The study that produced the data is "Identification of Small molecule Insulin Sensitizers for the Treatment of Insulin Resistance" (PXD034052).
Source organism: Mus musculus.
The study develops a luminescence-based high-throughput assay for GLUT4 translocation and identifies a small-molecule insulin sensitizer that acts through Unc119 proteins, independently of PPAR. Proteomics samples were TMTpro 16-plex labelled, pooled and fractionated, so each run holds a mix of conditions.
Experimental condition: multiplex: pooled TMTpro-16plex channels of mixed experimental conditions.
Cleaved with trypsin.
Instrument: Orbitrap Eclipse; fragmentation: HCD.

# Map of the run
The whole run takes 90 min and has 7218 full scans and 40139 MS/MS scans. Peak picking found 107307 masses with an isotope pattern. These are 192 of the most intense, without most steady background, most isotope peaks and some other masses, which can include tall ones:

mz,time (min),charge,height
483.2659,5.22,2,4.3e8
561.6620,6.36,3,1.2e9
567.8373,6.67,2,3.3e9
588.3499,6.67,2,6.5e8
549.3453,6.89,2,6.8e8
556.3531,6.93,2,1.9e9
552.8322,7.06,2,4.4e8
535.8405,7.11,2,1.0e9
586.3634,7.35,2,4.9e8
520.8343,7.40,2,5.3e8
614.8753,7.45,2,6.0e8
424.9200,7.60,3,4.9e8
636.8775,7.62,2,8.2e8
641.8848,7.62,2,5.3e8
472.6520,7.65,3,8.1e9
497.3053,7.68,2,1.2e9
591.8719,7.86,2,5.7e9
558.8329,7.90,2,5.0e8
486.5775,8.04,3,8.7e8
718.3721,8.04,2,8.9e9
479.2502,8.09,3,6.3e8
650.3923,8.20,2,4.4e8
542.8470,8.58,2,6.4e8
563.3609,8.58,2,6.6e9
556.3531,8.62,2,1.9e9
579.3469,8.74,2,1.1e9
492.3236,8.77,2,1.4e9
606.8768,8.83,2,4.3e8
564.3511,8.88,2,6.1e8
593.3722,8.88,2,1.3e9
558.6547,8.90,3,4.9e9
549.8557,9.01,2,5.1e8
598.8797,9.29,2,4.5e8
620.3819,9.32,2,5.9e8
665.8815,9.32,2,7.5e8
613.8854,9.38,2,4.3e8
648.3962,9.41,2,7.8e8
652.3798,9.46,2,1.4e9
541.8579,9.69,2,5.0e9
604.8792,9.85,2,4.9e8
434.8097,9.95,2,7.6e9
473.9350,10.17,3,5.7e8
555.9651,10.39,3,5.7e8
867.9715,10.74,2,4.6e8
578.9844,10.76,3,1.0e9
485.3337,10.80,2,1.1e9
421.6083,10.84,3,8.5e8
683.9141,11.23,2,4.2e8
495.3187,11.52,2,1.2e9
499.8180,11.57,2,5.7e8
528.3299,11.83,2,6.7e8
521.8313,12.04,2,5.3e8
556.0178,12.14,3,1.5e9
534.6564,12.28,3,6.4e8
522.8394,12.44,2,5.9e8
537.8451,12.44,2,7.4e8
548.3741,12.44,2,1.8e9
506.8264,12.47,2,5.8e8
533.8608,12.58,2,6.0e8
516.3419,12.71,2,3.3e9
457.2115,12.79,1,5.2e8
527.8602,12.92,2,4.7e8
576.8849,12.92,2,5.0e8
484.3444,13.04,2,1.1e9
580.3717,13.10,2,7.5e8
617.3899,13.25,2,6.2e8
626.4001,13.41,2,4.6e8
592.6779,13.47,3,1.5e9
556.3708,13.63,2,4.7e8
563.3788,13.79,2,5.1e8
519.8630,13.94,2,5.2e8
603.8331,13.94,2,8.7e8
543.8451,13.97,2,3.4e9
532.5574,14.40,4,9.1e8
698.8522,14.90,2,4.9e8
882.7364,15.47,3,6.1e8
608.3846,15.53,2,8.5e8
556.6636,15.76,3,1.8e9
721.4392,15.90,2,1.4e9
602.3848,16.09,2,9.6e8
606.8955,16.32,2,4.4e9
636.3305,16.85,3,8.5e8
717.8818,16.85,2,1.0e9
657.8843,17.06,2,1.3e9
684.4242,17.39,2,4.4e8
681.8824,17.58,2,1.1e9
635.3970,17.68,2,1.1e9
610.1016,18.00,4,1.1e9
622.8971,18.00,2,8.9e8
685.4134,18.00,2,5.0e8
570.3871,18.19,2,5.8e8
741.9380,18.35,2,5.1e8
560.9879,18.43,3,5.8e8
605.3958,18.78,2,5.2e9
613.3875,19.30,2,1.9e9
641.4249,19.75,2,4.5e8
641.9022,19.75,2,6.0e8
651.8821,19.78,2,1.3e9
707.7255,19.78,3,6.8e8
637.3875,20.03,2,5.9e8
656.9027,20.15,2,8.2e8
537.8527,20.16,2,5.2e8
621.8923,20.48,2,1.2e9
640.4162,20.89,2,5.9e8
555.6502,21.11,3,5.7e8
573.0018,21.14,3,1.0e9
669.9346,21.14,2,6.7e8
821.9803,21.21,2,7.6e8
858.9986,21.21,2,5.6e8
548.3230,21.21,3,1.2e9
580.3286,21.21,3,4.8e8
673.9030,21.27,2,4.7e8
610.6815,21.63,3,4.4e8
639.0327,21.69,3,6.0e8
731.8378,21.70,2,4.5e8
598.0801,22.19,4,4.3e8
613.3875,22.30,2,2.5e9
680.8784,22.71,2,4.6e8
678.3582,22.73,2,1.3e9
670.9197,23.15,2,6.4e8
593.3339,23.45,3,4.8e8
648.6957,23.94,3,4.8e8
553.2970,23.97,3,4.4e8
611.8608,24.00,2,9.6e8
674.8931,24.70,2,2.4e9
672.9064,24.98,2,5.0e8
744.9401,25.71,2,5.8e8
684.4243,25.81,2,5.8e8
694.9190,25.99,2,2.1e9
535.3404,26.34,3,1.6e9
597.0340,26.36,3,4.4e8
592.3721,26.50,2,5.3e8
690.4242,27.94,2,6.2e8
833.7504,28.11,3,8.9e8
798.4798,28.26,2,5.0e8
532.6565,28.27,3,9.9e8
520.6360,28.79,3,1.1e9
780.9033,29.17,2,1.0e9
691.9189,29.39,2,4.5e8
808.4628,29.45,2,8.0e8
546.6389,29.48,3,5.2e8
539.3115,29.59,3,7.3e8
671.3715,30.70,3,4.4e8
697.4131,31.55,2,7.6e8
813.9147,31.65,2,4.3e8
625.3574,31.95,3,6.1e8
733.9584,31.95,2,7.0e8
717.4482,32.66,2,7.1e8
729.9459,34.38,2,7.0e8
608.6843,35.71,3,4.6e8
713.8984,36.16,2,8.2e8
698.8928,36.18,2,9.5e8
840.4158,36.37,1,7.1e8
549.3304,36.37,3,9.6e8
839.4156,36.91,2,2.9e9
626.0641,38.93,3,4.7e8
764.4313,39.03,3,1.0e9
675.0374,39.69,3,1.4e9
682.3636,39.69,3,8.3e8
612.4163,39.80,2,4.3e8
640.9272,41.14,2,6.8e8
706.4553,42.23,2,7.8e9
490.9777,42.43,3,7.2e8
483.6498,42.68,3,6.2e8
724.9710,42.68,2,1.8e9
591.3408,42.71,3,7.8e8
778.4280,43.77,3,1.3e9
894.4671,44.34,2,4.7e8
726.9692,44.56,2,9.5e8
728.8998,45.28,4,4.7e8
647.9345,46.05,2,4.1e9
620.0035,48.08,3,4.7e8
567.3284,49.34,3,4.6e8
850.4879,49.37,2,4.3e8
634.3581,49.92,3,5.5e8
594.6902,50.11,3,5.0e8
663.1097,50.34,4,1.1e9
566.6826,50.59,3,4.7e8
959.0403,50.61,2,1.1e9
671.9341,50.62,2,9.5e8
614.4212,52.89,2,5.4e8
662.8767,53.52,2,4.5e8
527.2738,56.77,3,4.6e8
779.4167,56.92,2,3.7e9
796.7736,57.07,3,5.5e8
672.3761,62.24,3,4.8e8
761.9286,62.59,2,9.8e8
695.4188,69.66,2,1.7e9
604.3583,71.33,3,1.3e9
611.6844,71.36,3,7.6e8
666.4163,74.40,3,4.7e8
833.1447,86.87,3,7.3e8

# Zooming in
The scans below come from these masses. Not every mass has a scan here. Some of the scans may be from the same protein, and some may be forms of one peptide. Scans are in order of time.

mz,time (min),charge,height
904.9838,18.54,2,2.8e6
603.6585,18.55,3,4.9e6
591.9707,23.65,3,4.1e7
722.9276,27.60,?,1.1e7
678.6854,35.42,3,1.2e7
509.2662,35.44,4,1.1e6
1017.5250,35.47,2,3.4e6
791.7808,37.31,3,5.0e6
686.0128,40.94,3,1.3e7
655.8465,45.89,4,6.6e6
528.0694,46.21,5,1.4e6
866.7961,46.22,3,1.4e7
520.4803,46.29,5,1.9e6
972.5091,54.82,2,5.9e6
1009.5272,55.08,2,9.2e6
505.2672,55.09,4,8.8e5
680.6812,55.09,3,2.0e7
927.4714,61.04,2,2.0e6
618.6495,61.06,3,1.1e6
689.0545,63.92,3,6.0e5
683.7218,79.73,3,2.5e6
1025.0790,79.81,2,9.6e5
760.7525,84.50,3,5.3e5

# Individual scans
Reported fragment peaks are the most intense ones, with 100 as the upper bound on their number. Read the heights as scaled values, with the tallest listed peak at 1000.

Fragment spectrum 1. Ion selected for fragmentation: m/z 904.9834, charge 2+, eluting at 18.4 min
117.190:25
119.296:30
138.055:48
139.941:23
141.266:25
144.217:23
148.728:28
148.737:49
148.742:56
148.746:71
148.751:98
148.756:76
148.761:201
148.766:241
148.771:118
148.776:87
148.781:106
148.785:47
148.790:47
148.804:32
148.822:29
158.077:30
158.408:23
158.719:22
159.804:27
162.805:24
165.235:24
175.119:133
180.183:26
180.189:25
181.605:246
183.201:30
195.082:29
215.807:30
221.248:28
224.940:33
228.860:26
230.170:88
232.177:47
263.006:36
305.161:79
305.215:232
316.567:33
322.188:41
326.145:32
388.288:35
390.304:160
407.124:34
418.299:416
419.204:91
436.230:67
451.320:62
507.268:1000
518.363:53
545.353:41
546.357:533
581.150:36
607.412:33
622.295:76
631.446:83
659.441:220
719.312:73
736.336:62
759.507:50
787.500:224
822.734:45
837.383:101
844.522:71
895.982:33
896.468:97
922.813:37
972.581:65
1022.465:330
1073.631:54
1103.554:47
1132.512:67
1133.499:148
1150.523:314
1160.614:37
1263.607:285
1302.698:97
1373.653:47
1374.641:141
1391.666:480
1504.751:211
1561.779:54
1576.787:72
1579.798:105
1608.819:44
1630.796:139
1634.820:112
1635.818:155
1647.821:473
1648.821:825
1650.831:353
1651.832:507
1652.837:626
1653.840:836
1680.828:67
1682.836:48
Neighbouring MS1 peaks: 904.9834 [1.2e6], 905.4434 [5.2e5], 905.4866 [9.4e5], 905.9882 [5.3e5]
Peak annotations: 175.119 y1; 305.161 y2-NH3; 305.215 intact tag; 322.188 y2; 390.304 a1; 418.299 b1; 436.230 y3; 507.268 y4; 518.363 a2; 546.357 b2; 622.295 y5; 631.446 a3; 659.441 b3; 719.312 y6-NH3; 736.336 y6; 759.507 a4; 787.500 b4; 837.383 y7; 844.522 b5; 895.982 p-H2O²⁺; 896.468 p-NH3²⁺; 972.581 b6; 1022.465 y9; 1073.631 b7; 1132.512 y10-H2O; 1133.499 y10-NH3; 1150.523 y10; 1263.607 y11; 1302.698 b9; 1373.653 y12-H2O; 1374.641 y12-NH3; 1391.666 y12
Candidates:
1. (tmtpro)-LQIQGQTNDANFR (0.99)
Source protein: Kidney mitochondrial carrier protein 1 (Slc25a30, Q9CR58)

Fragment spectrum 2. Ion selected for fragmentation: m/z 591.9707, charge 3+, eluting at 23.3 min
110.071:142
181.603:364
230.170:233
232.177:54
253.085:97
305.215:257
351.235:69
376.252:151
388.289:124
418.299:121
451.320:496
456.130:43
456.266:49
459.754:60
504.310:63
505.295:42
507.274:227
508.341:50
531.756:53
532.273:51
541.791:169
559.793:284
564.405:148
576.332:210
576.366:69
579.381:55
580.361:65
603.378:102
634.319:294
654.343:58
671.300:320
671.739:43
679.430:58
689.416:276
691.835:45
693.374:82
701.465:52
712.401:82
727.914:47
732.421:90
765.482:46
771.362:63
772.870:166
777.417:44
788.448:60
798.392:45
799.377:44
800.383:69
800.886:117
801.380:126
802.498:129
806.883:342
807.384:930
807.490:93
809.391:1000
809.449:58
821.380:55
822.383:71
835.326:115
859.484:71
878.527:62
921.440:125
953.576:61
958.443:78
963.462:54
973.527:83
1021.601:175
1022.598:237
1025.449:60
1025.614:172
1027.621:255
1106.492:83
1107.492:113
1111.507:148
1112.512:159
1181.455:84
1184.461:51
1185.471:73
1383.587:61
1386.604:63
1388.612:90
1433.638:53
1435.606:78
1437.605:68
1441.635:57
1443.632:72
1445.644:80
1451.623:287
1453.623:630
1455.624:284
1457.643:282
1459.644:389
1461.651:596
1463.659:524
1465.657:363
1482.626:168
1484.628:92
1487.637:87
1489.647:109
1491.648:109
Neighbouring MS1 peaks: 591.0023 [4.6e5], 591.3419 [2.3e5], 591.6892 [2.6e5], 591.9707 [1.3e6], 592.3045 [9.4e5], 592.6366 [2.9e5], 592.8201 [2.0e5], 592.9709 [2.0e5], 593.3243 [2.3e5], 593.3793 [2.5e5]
Peak annotations: 305.215 intact tag; 451.320 y1; 507.274 b2; 532.273 y6²⁺; 634.319 y8²⁺; 691.835 y9²⁺; 712.401 y3; 798.392 b5
Candidates:
1. (tmtpro)-SDGFSIETC(cam)K(tmtpro) and a sodium ion in place of a proton (+21.982 Da), position not fixed by the fragments (0.40)
Source protein: Calpain-2 catalytic subunit (Capn2, O08529), if the peptide is right

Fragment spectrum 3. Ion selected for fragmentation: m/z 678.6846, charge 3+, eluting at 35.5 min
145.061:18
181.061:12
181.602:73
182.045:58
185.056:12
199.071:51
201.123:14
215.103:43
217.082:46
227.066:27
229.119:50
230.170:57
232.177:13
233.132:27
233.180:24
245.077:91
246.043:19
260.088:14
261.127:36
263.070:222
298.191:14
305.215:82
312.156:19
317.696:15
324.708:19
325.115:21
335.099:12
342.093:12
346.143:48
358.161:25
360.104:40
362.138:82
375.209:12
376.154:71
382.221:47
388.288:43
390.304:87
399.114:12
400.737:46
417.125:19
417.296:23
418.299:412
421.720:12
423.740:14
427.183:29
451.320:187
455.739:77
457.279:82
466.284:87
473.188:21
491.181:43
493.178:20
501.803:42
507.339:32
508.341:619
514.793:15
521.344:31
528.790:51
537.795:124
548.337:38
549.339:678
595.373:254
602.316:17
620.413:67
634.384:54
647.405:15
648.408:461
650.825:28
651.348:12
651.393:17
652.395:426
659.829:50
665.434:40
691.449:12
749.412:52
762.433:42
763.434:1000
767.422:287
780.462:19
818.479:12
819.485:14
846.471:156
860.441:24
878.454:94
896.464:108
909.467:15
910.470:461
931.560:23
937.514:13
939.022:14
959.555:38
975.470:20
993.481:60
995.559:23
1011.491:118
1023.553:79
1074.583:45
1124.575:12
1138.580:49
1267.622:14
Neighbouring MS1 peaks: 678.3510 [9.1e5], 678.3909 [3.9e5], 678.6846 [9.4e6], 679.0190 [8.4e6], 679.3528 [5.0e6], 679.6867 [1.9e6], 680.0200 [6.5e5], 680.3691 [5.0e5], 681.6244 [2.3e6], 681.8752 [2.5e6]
Peak annotations: 145.061 GS internal; 201.123 LD-CO internal; 215.103 VD internal; 217.082 DE-CO internal; 227.066 DE-H2O internal; 229.119 LD internal; 233.132 M(ox)L-CO internal; 245.077 DE internal; 260.088 DGS internal; 261.127 M(ox)L internal; 263.070 DM(ox) internal; 298.191 y3²⁺; 305.215 intact tag; 317.696 y4-H2O²⁺; 342.093 DED-H2O internal; 346.143 MVD internal; 358.161 LDE internal; 360.104 DED internal; 362.138 VDM(ox) internal; 375.209 y5-H2O²⁺; 376.154 DM(ox)L internal; 390.304 a1; 417.125 DEDG internal; 418.299 b1; 451.320 y1; 473.188 LDED internal; 491.181 DM(ox)LD internal; 493.178 MVDM(ox) internal; 508.341 y2; 521.344 a2; 549.339 b2; 595.373 y3; 620.413 a3; 634.384 y4-H2O; 648.408 b3; 652.395 y4; 749.412 y5-H2O; 763.434 b4; 767.422 y5; 846.471 b5-CH4SO; 878.454 y6-H2O; 896.464 y6; 910.470 b5; 959.555 b6-CH4SO; 993.481 y7-H2O; 995.559 a6; 1011.491 y7; 1023.553 b6; 1074.583 b7-CH4SO; 1124.575 y8; 1138.580 b7; 1267.622 b8
Candidates:
1. (tmtpro)-IMVDM(ox)LDEDGSGK(tmtpro) (0.99)
Source protein: Calpain-2 catalytic subunit (Capn2, O08529)

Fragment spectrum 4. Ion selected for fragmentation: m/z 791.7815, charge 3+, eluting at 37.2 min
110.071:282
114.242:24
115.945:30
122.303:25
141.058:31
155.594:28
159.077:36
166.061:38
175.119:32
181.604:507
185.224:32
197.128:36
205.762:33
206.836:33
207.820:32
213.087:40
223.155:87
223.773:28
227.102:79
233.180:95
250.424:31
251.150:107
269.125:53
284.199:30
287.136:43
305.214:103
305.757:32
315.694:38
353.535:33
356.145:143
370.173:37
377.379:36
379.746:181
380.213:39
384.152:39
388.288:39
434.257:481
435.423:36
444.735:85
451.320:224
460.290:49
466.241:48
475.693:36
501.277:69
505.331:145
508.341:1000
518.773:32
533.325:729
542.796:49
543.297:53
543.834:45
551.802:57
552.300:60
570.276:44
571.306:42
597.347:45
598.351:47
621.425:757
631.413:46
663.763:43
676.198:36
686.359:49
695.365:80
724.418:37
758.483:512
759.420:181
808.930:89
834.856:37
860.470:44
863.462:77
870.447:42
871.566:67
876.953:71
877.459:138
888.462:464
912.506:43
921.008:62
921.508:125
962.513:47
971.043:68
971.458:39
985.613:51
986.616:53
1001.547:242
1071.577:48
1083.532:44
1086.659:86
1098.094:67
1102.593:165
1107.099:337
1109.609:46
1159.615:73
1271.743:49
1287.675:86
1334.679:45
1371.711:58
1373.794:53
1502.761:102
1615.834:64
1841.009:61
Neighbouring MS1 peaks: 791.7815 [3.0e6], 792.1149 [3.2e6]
Peak annotations: 110.071 Imm-H; 159.077 TG internal; 197.128 VP internal; 223.155 IH-CO internal; 227.102 PE internal; 251.150 IH internal; 269.125 TGQ-H2O internal; 287.136 TGQ internal; 305.214 intact tag; 356.145 PEE internal; 379.746 y4²⁺; 434.257 b1; 451.320 y1; 466.241 TNIH internal; 505.331 a2; 508.341 y2; 533.325 b2; 543.834 y7²⁺; 570.276 PEELT internal; 621.425 y3; 758.483 y4; 759.420 b4; 860.470 a5; 870.447 b5-H2O; 871.566 y5; 876.953 b13²⁺; 877.459 b13²⁺ iso1; 888.462 b5; 921.008 y14²⁺; 921.508 y14²⁺ iso1; 985.613 y6; 986.616 y6 iso1; 1001.547 b6; 1086.659 y7; 1102.593 b7; 1159.615 b8; 1271.743 y9; 1287.675 b9; 1502.761 b11; 1841.009 y14
Candidates:
1. (tmtpro)-EVPEELTGQTNIHLGK(tmtpro) (0.99)
Source protein: Calpain-2 catalytic subunit (Capn2, O08529)

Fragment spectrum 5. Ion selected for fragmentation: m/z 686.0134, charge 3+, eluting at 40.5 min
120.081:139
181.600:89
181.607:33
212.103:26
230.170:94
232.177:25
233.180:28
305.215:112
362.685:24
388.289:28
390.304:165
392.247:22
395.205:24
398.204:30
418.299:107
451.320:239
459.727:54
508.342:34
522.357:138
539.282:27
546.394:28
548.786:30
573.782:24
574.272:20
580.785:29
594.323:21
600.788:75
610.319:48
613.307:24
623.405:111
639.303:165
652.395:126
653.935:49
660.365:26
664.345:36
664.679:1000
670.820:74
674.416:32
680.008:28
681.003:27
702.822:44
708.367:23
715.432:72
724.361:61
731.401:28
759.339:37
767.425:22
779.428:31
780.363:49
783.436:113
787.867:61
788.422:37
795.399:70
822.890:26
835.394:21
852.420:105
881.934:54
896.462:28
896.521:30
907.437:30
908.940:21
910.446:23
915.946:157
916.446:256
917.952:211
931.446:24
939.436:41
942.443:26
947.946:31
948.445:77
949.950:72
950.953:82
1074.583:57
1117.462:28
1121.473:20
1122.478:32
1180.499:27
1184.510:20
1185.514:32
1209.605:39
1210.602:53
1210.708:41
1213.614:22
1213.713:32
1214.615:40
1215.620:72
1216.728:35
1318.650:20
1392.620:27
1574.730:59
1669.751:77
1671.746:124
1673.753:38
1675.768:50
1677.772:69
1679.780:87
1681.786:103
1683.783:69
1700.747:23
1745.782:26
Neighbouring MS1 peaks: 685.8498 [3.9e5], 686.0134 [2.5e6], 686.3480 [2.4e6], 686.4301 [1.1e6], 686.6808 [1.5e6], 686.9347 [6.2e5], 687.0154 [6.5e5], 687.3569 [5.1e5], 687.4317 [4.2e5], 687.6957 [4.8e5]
Peak annotations: 305.215 intact tag; 390.304 a1; 418.299 b1; 451.320 y1; 508.342 y2; 573.782 y8²⁺; 639.303 y9²⁺; 652.395 y4; 664.679 p-CH4SO³⁺; 680.008 p-H2O³⁺; 715.432 b4-CH4SO; 767.425 y5; 779.428 b4; 896.462 y6; 1392.620 y10; 1574.730 y12-CH4SO
Candidates:
1. (tmtpro)-IM(ox)VDMLDEDGSGK(tmtpro) + a sodium ion in place of a proton (+21.982 Da) (site open) (0.40)
Source protein: Calpain-2 catalytic subunit (Capn2, O08529), if the peptide is right

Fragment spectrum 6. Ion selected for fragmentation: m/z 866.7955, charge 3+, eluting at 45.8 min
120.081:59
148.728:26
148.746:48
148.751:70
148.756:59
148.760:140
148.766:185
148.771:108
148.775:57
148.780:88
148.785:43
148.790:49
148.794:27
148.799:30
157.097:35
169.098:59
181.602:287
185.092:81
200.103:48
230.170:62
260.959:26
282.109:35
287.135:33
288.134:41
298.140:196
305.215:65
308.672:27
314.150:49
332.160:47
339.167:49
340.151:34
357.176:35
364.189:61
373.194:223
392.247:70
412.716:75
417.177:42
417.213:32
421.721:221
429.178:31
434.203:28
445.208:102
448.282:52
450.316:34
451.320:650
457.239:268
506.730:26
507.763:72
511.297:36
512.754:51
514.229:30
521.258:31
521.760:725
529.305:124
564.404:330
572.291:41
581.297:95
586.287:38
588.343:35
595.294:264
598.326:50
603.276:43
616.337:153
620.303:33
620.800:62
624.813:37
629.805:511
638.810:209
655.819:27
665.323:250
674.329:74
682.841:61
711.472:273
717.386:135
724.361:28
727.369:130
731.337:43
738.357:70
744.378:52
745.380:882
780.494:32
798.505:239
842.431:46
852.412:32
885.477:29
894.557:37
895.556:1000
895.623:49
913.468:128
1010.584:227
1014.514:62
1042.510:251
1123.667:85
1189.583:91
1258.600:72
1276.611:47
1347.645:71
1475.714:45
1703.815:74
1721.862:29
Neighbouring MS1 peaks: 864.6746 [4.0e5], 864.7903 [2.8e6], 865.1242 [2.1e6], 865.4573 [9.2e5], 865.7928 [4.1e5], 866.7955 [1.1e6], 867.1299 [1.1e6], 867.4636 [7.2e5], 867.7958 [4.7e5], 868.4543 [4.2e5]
Peak annotations: 120.081 Imm-F; 157.097 PS-CO internal; 169.098 PA internal; 185.092 PS internal; 200.103 AQ internal; 287.135 SAQ internal; 298.140 EPA internal; 305.215 intact tag; 308.672 b3²⁺; 314.150 PSF-H2O internal; 332.160 PSF internal; 357.176 QLD internal; 364.189 b4-H2O²⁺; 373.194 b4²⁺; 392.247 b1; 412.716 b5-H2O²⁺; 421.721 b5²⁺; 434.203 FSAQ internal; 445.208 PAEF internal; 448.282 y5²⁺; 451.320 y1; 457.239 b6²⁺; 511.297 b2-H2O; 512.754 b7-H2O²⁺; 521.760 b7²⁺; 529.305 b2; 564.404 y2; 586.287 b8-H2O²⁺; 588.343 a3; 595.294 b8²⁺; 598.326 b3-H2O; 603.276 PAEFSA internal; 616.337 b3; 629.805 b9-H2O²⁺; 638.810 b9²⁺; 665.323 b10-H2O²⁺; 674.329 b10²⁺; 711.472 y3; 717.386 a4; 727.369 b4-H2O; 738.357 b11²⁺; 745.380 b4; 780.494 y4-H2O; 798.505 y4; 842.431 b5; 852.412 b13²⁺; 885.477 a6; 895.556 y5; 913.468 b6; 1010.584 y6; 1014.514 a7; 1042.510 b7; 1123.667 y7; 1189.583 b8; 1258.600 b9-H2O; 1276.611 b9; 1347.645 b10; 1475.714 b11; 1703.815 b13
Candidates:
1. (tmtpro)-SHSEPAEFSAQLDPSFIK(tmtpro) (0.99)
Source protein: 3-mercaptopyruvate sulfurtransferase (Mpst, Q99J99)

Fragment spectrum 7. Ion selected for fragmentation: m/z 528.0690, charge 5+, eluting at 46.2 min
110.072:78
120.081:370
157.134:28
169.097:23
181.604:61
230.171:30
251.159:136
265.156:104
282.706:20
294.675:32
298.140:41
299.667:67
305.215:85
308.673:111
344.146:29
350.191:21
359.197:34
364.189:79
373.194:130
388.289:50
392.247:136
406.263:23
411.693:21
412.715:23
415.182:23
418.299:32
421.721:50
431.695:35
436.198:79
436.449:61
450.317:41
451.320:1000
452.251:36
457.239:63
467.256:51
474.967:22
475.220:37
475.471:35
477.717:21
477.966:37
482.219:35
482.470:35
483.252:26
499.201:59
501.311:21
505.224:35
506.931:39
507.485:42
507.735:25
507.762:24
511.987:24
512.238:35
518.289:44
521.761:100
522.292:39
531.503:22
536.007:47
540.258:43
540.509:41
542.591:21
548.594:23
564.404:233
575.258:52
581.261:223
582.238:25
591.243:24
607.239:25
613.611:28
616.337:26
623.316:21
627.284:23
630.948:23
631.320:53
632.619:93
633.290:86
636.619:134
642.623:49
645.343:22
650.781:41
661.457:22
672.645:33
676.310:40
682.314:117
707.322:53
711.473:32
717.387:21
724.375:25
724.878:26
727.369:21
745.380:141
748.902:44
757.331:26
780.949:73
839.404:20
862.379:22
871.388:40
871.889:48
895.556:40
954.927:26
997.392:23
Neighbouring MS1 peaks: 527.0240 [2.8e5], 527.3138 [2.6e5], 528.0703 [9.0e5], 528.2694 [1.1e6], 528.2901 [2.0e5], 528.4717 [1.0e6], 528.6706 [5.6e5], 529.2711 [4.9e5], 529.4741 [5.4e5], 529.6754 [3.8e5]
Compared with scan 6, this peptide measures about 37.94 Da heavier. The peaks in common include that scan's b4²⁺, b5²⁺, b6²⁺, b7²⁺, y1, y2, y3 and y5. Moved by the same mass, divided by the ion's charge: scan 6's b13²⁺ to 871.388.
Peak annotations: 110.072 Imm-H; 120.081 Imm-F; 169.097 PA internal; 265.156 b2²⁺; 282.706 y2²⁺; 298.140 EPA internal; 299.667 b3-H2O²⁺; 305.215 intact tag; 308.673 b3²⁺; 364.189 b4-H2O²⁺; 373.194 b4²⁺; 392.247 b1; 412.715 b5-H2O²⁺; 421.721 b5²⁺; 451.320 y1; 457.239 b6²⁺; 501.311 a2; 521.761 b7²⁺; 564.404 y2; 616.337 b3; 645.343 y8²⁺; 711.473 y3; 717.387 a4; 724.375 y10²⁺; 724.878 y10²⁺ iso1; 727.369 b4-H2O; 745.380 b4; 862.379 b13-H2O²⁺; 871.388 b13²⁺; 871.889 b13²⁺ iso1; 895.556 y5
Candidates:
1. (tmtpro)-SHSEPAEFSAQLDPSFIK(tmtpro) with a calcium ion in place of two protons (+37.947 Da) (unlocalised) (0.90)
Source protein: 3-mercaptopyruvate sulfurtransferase (Mpst, Q99J99)

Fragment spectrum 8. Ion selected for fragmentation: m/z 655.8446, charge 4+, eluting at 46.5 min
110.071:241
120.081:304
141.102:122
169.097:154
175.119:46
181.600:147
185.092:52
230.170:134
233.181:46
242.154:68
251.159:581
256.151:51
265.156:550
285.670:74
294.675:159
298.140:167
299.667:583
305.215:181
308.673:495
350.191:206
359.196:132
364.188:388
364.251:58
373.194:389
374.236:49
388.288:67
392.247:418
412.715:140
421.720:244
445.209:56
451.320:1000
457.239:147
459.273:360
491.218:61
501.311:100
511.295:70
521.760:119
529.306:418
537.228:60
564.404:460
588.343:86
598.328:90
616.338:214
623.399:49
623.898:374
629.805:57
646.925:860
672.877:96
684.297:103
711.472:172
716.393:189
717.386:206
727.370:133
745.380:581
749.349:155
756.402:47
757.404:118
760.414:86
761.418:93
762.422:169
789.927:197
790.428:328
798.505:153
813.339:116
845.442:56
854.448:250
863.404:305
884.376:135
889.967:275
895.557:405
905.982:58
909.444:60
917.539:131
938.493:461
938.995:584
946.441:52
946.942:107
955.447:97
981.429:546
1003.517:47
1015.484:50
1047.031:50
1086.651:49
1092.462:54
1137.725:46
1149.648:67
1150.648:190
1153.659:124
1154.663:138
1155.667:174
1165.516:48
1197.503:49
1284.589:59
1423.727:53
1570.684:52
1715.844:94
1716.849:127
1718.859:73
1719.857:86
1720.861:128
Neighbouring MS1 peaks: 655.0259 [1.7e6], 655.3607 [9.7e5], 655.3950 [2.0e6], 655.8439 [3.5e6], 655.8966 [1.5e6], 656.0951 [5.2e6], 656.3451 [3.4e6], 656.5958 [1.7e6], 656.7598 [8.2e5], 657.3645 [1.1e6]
Relative to scan 6, this peptide measures about 21.98 Da heavier. Recurring here: that scan's b5²⁺, b6²⁺, b7²⁺, y1, y2, y3, y4 and y5. Shifted by that mass, divided by the ion's charge: that scan's b13²⁺ to 863.404.
Peak annotations: 110.071 Imm-H; 120.081 Imm-F; 141.102 PA-CO internal; 169.097 PA internal; 185.092 PS internal; 256.151 b2-H2O²⁺; 265.156 b2²⁺; 298.140 EPA internal; 299.667 b3-H2O²⁺; 305.215 intact tag; 308.673 b3²⁺; 364.188 b4-H2O²⁺; 364.251 a1; 373.194 b4²⁺; 392.247 b1; 412.715 b5-H2O²⁺; 421.720 b5²⁺; 445.209 PAEF internal; 451.320 y1; 457.239 b6²⁺; 501.311 a2; 511.295 b2-H2O; 521.760 b7²⁺; 529.306 b2; 564.404 y2; 588.343 a3; 598.328 b3-H2O; 616.338 b3; 629.805 b9-H2O²⁺; 672.877 y9²⁺; 711.472 y3; 716.393 y10²⁺; 717.386 a4; 727.370 b4-H2O; 745.380 b4; 789.927 y11²⁺; 790.428 y11²⁺ iso1; 798.505 y4; 845.442 y12-H2O²⁺; 854.448 y12²⁺; 863.404 b13²⁺; 889.967 y13²⁺; 895.557 y5; 938.493 y14²⁺; 938.995 y14²⁺ iso1; 946.441 b15-H2O²⁺; 946.942 b15-NH3²⁺; 955.447 b15²⁺
Candidates:
1. (tmtpro)-SHSEPAEFSAQLDPSFIK(tmtpro) with a sodium ion in place of a proton (+21.982 Da) (unlocalised) (0.90)
Source protein: 3-mercaptopyruvate sulfurtransferase (Mpst, Q99J99)

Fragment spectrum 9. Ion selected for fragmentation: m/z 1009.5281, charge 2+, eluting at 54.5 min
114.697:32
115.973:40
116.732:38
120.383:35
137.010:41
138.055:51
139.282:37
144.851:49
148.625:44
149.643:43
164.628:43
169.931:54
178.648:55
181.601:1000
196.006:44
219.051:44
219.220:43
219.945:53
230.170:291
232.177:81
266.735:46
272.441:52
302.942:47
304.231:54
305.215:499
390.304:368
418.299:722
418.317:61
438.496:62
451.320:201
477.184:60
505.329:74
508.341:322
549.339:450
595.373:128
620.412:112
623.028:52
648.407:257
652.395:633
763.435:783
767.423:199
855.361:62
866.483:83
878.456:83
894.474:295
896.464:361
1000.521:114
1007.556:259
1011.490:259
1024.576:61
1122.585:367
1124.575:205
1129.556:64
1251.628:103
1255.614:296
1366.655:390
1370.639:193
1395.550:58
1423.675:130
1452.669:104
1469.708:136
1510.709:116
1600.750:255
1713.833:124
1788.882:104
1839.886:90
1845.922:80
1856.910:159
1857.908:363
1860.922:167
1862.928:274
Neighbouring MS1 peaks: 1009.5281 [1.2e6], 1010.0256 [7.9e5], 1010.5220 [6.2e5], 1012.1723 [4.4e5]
Compared with scan 3, this peptide measures about 15.99 Da lighter. Recurring here: scan 3's y1, y2, y3, y4, y5, y6, y7 and y8. Shifted by that mass: that scan's b5 to 894.474, b6 to 1007.556, b7 to 1122.585, b8 to 1251.628.
Peak annotations: 305.215 intact tag; 390.304 a1; 418.299 b1; 451.320 y1; 477.184 MVDM internal; 508.341 y2; 549.339 b2; 595.373 y3; 620.412 a3; 648.407 b3; 652.395 y4; 763.435 b4; 767.423 y5; 866.483 a5; 878.456 y6-H2O; 894.474 b5; 896.464 y6; 1000.521 p-H2O²⁺; 1007.556 b6; 1011.490 y7; 1122.585 b7; 1124.575 y8; 1251.628 b8; 1255.614 y9; 1366.655 b9; 1370.639 y10; 1423.675 b10; 1469.708 y11; 1510.709 b11; 1600.750 y12
Candidates:
1. (tmtpro)-IMVDMLDEDGSGK(tmtpro) (0.99)
Source protein: Calpain-2 catalytic subunit (Capn2, O08529)

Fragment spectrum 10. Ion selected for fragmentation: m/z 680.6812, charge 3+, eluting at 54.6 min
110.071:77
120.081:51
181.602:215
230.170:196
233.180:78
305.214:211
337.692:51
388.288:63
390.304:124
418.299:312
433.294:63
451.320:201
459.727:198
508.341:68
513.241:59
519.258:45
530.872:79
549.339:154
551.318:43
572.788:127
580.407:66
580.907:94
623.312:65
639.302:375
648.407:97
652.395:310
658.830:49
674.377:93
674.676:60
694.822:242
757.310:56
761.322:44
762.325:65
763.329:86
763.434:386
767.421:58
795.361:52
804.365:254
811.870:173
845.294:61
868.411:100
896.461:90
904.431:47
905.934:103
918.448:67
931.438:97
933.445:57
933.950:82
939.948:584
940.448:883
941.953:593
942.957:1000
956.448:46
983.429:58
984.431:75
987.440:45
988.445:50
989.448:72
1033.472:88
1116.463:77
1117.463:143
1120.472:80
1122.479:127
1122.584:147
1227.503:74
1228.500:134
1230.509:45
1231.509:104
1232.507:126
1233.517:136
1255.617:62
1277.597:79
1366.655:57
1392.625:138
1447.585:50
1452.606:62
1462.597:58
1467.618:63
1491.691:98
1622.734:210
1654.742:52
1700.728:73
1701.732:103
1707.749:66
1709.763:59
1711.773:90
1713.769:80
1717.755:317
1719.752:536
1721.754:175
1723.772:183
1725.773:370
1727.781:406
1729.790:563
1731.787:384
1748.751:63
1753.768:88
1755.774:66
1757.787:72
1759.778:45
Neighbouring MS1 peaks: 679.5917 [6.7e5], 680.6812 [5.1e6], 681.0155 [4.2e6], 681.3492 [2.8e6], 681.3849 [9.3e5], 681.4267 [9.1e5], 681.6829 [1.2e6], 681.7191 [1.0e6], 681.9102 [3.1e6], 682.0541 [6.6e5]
Compared with scan 9, this peptide measures about 21.98 Da heavier. Recurring here: that scan's b2, b3, b4, b7, y1, y2, y4 and y5. Moved by the same mass: that scan's y6 to 918.448, y7 to 1033.472, y9 to 1277.597, y10 to 1392.625, y11 to 1491.691.
Peak annotations: 305.214 intact tag; 390.304 a1; 418.299 b1; 451.320 y1; 459.727 y6²⁺; 508.341 y2; 549.339 b2; 639.302 y9²⁺; 648.407 b3; 652.395 y4; 674.676 p-H2O³⁺; 763.434 b4; 767.421 y5; 811.870 y12²⁺; 918.448 y6; 1033.472 y7; 1122.584 b7; 1277.597 y9; 1392.625 y10; 1491.691 y11; 1622.734 y12
Candidates:
1. (tmtpro)-IMVDMLDEDGSGK(tmtpro), carrying a sodium ion in place of a proton (+21.982 Da) at an undetermined site (0.90)
Source protein: Calpain-2 catalytic subunit (Capn2, O08529)

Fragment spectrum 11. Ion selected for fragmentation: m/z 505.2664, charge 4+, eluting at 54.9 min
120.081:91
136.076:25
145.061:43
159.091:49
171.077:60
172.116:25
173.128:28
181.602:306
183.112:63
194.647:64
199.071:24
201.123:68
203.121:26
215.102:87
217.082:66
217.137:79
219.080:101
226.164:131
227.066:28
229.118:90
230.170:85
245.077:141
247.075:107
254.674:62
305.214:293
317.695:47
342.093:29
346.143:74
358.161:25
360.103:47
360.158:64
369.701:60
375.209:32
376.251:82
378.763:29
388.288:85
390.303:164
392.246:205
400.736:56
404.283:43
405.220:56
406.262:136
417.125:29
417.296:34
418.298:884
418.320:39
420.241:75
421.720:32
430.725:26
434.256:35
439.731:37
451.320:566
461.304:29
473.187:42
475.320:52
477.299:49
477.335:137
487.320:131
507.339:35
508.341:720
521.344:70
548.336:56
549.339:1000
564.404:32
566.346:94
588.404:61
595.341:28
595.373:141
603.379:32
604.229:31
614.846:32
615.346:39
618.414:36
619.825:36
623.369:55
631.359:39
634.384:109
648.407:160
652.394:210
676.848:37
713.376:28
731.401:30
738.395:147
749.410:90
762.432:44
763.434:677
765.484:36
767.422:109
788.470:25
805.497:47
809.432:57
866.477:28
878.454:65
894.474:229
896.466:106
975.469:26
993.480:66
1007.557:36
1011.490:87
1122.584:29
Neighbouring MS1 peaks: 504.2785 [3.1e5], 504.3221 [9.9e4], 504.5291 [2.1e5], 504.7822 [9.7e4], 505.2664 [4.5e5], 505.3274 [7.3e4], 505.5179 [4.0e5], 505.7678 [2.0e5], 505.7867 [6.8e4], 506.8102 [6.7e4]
The same neutral mass as scan 9, at another charge and at about the same time. Shared peaks include scan 9's b7, y1, y2, y3, y4, y5, y6 and y7.
Peak annotations: 145.061 GS internal; 201.123 LD-CO internal; 215.102 VD internal; 217.082 DE-CO internal; 219.080 DM-CO internal; 226.164 y1²⁺; 227.066 DE-H2O internal; 229.118 LD internal; 245.077 DE internal; 247.075 DM internal; 254.674 y2²⁺; 305.214 intact tag; 317.695 y4-H2O²⁺; 342.093 DED-H2O internal; 346.143 MVD internal; 358.161 LDE internal; 360.103 DED internal; 360.158 DML internal; 375.209 y5-H2O²⁺; 390.303 a1; 417.125 DEDG internal; 418.298 b1; 439.731 y6-H2O²⁺; 451.320 y1; 473.187 LDED internal; 508.341 y2; 521.344 a2; 549.339 b2; 595.373 y3; 634.384 y4-H2O; 648.407 b3; 652.394 y4; 749.410 y5-H2O; 763.434 b4; 767.422 y5; 866.477 a5; 878.454 y6-H2O; 894.474 b5; 896.466 y6; 993.480 y7-H2O; 1007.557 b6; 1011.490 y7; 1122.584 b7
Candidates:
1. (tmtpro)-IMVDMLDEDGSGK(tmtpro) (0.99)
Source protein: Calpain-2 catalytic subunit (Capn2, O08529)

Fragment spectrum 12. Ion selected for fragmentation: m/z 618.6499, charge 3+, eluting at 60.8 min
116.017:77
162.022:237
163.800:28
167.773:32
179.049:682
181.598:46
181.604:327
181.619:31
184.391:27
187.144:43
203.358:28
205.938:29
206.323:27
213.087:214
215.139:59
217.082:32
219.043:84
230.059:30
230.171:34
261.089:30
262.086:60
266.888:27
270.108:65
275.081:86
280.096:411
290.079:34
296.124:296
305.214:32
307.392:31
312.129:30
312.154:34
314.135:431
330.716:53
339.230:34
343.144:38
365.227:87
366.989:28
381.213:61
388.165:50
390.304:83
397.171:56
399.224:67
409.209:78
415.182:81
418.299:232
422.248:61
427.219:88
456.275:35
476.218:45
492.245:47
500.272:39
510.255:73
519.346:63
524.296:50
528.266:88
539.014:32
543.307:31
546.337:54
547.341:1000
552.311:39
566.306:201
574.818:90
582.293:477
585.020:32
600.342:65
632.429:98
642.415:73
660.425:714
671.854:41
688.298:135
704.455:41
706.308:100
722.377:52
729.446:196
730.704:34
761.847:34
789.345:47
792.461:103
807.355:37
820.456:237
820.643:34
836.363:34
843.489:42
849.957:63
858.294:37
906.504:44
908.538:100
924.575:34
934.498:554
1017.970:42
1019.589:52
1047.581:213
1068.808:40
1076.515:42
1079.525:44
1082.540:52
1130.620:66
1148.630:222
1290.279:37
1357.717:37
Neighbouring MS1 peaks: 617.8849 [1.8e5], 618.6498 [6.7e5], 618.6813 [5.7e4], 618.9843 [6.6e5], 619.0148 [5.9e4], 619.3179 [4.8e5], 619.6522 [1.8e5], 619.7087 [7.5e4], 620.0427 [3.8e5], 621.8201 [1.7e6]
Peak annotations: 179.049 y1; 187.144 LT-CO internal; 213.087 PD internal; 215.139 LT internal; 217.082 DT internal; 262.086 y2-H2O; 275.081 C(cam)N internal; 280.096 y2; 296.124 TPD-H2O internal; 305.214 intact tag; 314.135 TPD internal; 388.165 IC(cam)N internal; 390.304 a1; 415.182 TPDT internal; 418.299 b1; 427.219 LTPD internal; 476.218 y4-H2O; 519.346 a2; 528.266 PDTLT internal; 547.341 b2; 632.429 a3; 642.415 b3-H2O; 660.425 b3; 688.298 y6-H2O; 706.308 y6; 789.345 y7-H2O; 792.461 a4; 807.355 y7; 820.456 b4; 906.504 a5; 934.498 b5; 1019.589 a6; 1047.581 b6; 1130.620 b7-H2O; 1148.630 b7
Candidates:
1. (tmtpro)-LEIC(cam)NLTPDTLTC(cam) (0.99)
Source protein: Calpain-2 catalytic subunit (Capn2, O08529)

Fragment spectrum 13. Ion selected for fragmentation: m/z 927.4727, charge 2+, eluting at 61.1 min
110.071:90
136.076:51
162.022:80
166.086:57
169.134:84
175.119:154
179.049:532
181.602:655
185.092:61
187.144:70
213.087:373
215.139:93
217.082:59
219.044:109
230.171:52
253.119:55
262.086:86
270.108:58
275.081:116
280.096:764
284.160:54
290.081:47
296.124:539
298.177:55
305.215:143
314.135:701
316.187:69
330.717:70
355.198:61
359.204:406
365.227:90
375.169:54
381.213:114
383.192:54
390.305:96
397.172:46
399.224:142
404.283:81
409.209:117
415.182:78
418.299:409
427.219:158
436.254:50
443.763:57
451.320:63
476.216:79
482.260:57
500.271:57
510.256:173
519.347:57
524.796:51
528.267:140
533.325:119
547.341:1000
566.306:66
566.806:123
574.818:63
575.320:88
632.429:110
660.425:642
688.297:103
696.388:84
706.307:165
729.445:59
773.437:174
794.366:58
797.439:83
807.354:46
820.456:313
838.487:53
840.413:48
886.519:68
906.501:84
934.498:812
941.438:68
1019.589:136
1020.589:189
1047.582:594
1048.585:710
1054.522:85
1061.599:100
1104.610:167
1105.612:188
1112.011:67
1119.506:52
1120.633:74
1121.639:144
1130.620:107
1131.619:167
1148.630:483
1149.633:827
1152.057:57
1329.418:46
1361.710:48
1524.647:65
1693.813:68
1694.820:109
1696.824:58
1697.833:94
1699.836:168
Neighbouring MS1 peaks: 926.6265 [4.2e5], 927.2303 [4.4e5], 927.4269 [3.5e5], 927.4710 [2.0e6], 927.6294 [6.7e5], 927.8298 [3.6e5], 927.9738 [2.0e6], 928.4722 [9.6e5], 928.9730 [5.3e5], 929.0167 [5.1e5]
The same neutral mass as scan 12, at another charge and at about the same time. The peaks in common include scan 12's b4, b5, b6, b7, y1, y2, y6 and y7.
Peak annotations: 179.049 y1; 262.086 y2-H2O; 280.096 y2; 296.124 TPD-H2O internal; 298.177 TLT-H2O internal; 305.215 intact tag; 314.135 TPD internal; 316.187 TLT internal; 375.169 y3-H2O; 390.305 a1; 415.182 TPDT internal; 418.299 b1; 427.219 LTPD internal; 476.216 y4-H2O; 519.347 a2; 528.267 PDTLT internal; 547.341 b2; 632.429 a3; 660.425 b3; 688.297 y6-H2O; 706.307 y6; 807.354 y7; 820.456 b4; 906.501 a5; 934.498 b5; 1019.589 a6; 1047.582 b6; 1048.585 b6 iso1; 1120.633 a7; 1130.620 b7-H2O; 1148.630 b7
Candidates:
1. (tmtpro)-LEIC(cam)NLTPDTLTC(cam) (0.99)
Source protein: Calpain-2 catalytic subunit (Capn2, O08529)

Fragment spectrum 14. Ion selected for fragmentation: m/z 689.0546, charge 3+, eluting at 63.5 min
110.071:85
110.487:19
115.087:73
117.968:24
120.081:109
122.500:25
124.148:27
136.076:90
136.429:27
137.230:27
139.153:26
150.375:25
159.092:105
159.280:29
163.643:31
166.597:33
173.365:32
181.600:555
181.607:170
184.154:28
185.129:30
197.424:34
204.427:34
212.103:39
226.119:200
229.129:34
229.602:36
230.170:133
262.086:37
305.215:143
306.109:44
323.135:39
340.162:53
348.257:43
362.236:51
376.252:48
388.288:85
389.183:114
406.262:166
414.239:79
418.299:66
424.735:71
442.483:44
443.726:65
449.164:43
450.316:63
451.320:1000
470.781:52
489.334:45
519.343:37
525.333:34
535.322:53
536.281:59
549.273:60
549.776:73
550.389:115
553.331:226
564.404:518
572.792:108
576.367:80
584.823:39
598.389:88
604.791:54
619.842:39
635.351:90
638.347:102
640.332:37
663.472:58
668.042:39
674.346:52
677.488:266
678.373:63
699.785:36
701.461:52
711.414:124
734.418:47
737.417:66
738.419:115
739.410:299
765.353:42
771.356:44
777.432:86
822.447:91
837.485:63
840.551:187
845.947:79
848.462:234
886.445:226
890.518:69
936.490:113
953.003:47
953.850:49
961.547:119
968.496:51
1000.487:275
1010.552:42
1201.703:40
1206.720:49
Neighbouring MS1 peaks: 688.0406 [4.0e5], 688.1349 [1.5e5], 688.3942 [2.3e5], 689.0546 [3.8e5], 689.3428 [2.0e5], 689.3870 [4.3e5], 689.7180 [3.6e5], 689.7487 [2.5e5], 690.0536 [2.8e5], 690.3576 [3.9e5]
Peak annotations: 120.081 Imm-F; 136.076 Imm-Y; 159.092 Imm-W; 305.215 intact tag; 340.162 NPQ internal; 389.183 PQY internal; 406.262 b1; 451.320 y1; 525.333 a2; 535.322 b2-H2O; 553.331 b2; 564.404 y2; 677.488 y3; 711.414 a3; 739.410 b3; 822.447 b4-CH4SO; 840.551 y4; 886.445 b4; 936.490 b5-CH4SO; 1000.487 b5
Candidates:
1. (tmtpro)-TFWM(ox)NPQYLIK(tmtpro) (0.99)
Source protein: Calpain-2 catalytic subunit (Capn2, O08529)

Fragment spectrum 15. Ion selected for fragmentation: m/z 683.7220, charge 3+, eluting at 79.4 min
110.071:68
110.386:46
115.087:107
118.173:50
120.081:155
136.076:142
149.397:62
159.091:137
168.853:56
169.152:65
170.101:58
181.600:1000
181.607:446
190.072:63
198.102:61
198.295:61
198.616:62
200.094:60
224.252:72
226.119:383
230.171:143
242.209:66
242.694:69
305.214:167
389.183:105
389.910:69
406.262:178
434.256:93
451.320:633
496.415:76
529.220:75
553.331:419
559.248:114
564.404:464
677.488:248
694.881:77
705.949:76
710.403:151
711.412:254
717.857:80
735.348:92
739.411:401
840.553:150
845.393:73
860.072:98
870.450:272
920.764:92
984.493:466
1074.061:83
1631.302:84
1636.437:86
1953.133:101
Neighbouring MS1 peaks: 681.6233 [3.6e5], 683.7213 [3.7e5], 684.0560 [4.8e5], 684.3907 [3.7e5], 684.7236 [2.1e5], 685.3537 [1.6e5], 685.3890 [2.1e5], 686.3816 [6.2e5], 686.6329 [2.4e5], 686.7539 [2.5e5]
Compared with scan 14, the neutral mass is about 16.00 Da lighter. Recurring here: scan 14's b1, b2, b3, y1, y2, y3 and y4. Shifted by that mass: scan 14's b4 to 870.450, b5 to 984.493.
Peak annotations: 120.081 Imm-F; 136.076 Imm-Y; 159.091 Imm-W; 226.119 PQ internal; 305.214 intact tag; 389.183 PQY internal; 406.262 b1; 451.320 y1; 529.220 WMNP internal; 553.331 b2; 564.404 y2; 677.488 y3; 711.412 a3; 739.411 b3; 840.553 y4; 870.450 b4; 984.493 b5
Candidates:
1. (tmtpro)-TFWMNPQYLIK(tmtpro) (0.99)
Source protein: Calpain-2 catalytic subunit (Capn2, O08529)

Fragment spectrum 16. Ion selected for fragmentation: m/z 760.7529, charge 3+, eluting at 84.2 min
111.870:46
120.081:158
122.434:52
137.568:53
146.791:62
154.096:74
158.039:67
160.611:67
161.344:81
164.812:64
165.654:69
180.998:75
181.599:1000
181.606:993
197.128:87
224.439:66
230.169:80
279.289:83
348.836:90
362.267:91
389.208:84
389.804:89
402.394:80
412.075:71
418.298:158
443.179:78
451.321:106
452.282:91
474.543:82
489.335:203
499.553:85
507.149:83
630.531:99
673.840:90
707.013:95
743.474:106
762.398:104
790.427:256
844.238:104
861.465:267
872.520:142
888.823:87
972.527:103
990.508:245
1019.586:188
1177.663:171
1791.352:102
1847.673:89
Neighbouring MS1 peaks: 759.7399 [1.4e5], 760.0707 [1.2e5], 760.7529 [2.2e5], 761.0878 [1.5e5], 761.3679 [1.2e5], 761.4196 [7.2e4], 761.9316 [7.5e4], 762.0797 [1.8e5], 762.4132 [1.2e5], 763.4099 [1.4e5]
Peak annotations: 120.081 Imm-F; 418.298 b1; 489.335 b2; 743.474 y6; 790.427 b5; 861.465 b6; 872.520 y7; 990.508 b7; 1019.586 y8; 1177.663 y10
Candidates:
1. (tmtpro)-LAGEDAEISAFELQTILR (0.99)
Source protein: Calpain-2 catalytic subunit (Capn2, O08529)

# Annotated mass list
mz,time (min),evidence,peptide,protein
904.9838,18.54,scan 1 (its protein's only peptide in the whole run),(tmtpro)-LQIQGQTNDANFR,Slc25a30 (rests on one peptide)
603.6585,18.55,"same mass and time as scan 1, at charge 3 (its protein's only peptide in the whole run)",(tmtpro)-LQIQGQTNDANFR,Slc25a30 (rests on one peptide)
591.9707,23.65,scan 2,(tmtpro)-SDGFSIETC(cam)K(tmtpro) + a sodium ion in place of a proton (+21.982 Da) (site open) (only a guess),"Capn2, if the peptide is right"
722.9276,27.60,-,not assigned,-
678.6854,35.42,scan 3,(tmtpro)-IMVDM(ox)LDEDGSGK(tmtpro),Capn2
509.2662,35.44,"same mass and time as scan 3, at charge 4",(tmtpro)-IMVDM(ox)LDEDGSGK(tmtpro),Capn2
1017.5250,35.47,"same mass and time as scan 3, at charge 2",(tmtpro)-IMVDM(ox)LDEDGSGK(tmtpro),Capn2
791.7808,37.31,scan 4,(tmtpro)-EVPEELTGQTNIHLGK(tmtpro),Capn2
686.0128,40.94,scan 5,(tmtpro)-IM(ox)VDMLDEDGSGK(tmtpro) + a sodium ion in place of a proton (+21.982 Da) (site open) (only a guess),"Capn2, if the peptide is right"
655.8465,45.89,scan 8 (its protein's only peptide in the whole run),"(tmtpro)-SHSEPAEFSAQLDPSFIK(tmtpro), carrying a sodium ion in place of a proton (+21.982 Da) at an undetermined site",Mpst (rests on one peptide)
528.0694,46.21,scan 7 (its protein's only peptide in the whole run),"(tmtpro)-SHSEPAEFSAQLDPSFIK(tmtpro) plus a calcium ion in place of two protons (+37.947 Da), site not determined",Mpst (rests on one peptide)
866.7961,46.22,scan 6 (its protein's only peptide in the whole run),(tmtpro)-SHSEPAEFSAQLDPSFIK(tmtpro),Mpst (rests on one peptide)
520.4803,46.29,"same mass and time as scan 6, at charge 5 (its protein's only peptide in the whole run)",(tmtpro)-SHSEPAEFSAQLDPSFIK(tmtpro),Mpst (rests on one peptide)
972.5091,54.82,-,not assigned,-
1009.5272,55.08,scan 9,(tmtpro)-IMVDMLDEDGSGK(tmtpro),Capn2
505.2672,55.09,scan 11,(tmtpro)-IMVDMLDEDGSGK(tmtpro),Capn2
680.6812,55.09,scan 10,(tmtpro)-IMVDMLDEDGSGK(tmtpro) with a sodium ion in place of a proton (+21.982 Da) (unlocalised),Capn2
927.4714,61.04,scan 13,(tmtpro)-LEIC(cam)NLTPDTLTC(cam),Capn2
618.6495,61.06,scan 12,(tmtpro)-LEIC(cam)NLTPDTLTC(cam),Capn2
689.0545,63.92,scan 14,(tmtpro)-TFWM(ox)NPQYLIK(tmtpro),Capn2
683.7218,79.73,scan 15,(tmtpro)-TFWMNPQYLIK(tmtpro),Capn2
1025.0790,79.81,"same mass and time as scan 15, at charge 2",(tmtpro)-TFWMNPQYLIK(tmtpro),Capn2
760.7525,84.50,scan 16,(tmtpro)-LAGEDAEISAFELQTILR,Capn2

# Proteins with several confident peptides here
- Scans 3, 4, 9, 10, 11, 12, 13, 14, 15 and 16: 5 peptides of Calpain-2 catalytic subunit (Capn2, O08529). These scans cover residues 338-350, 380-390, 435-450, 541-558 and 579-591 of its 700 residues. Scans 2 and 5 may belong here too.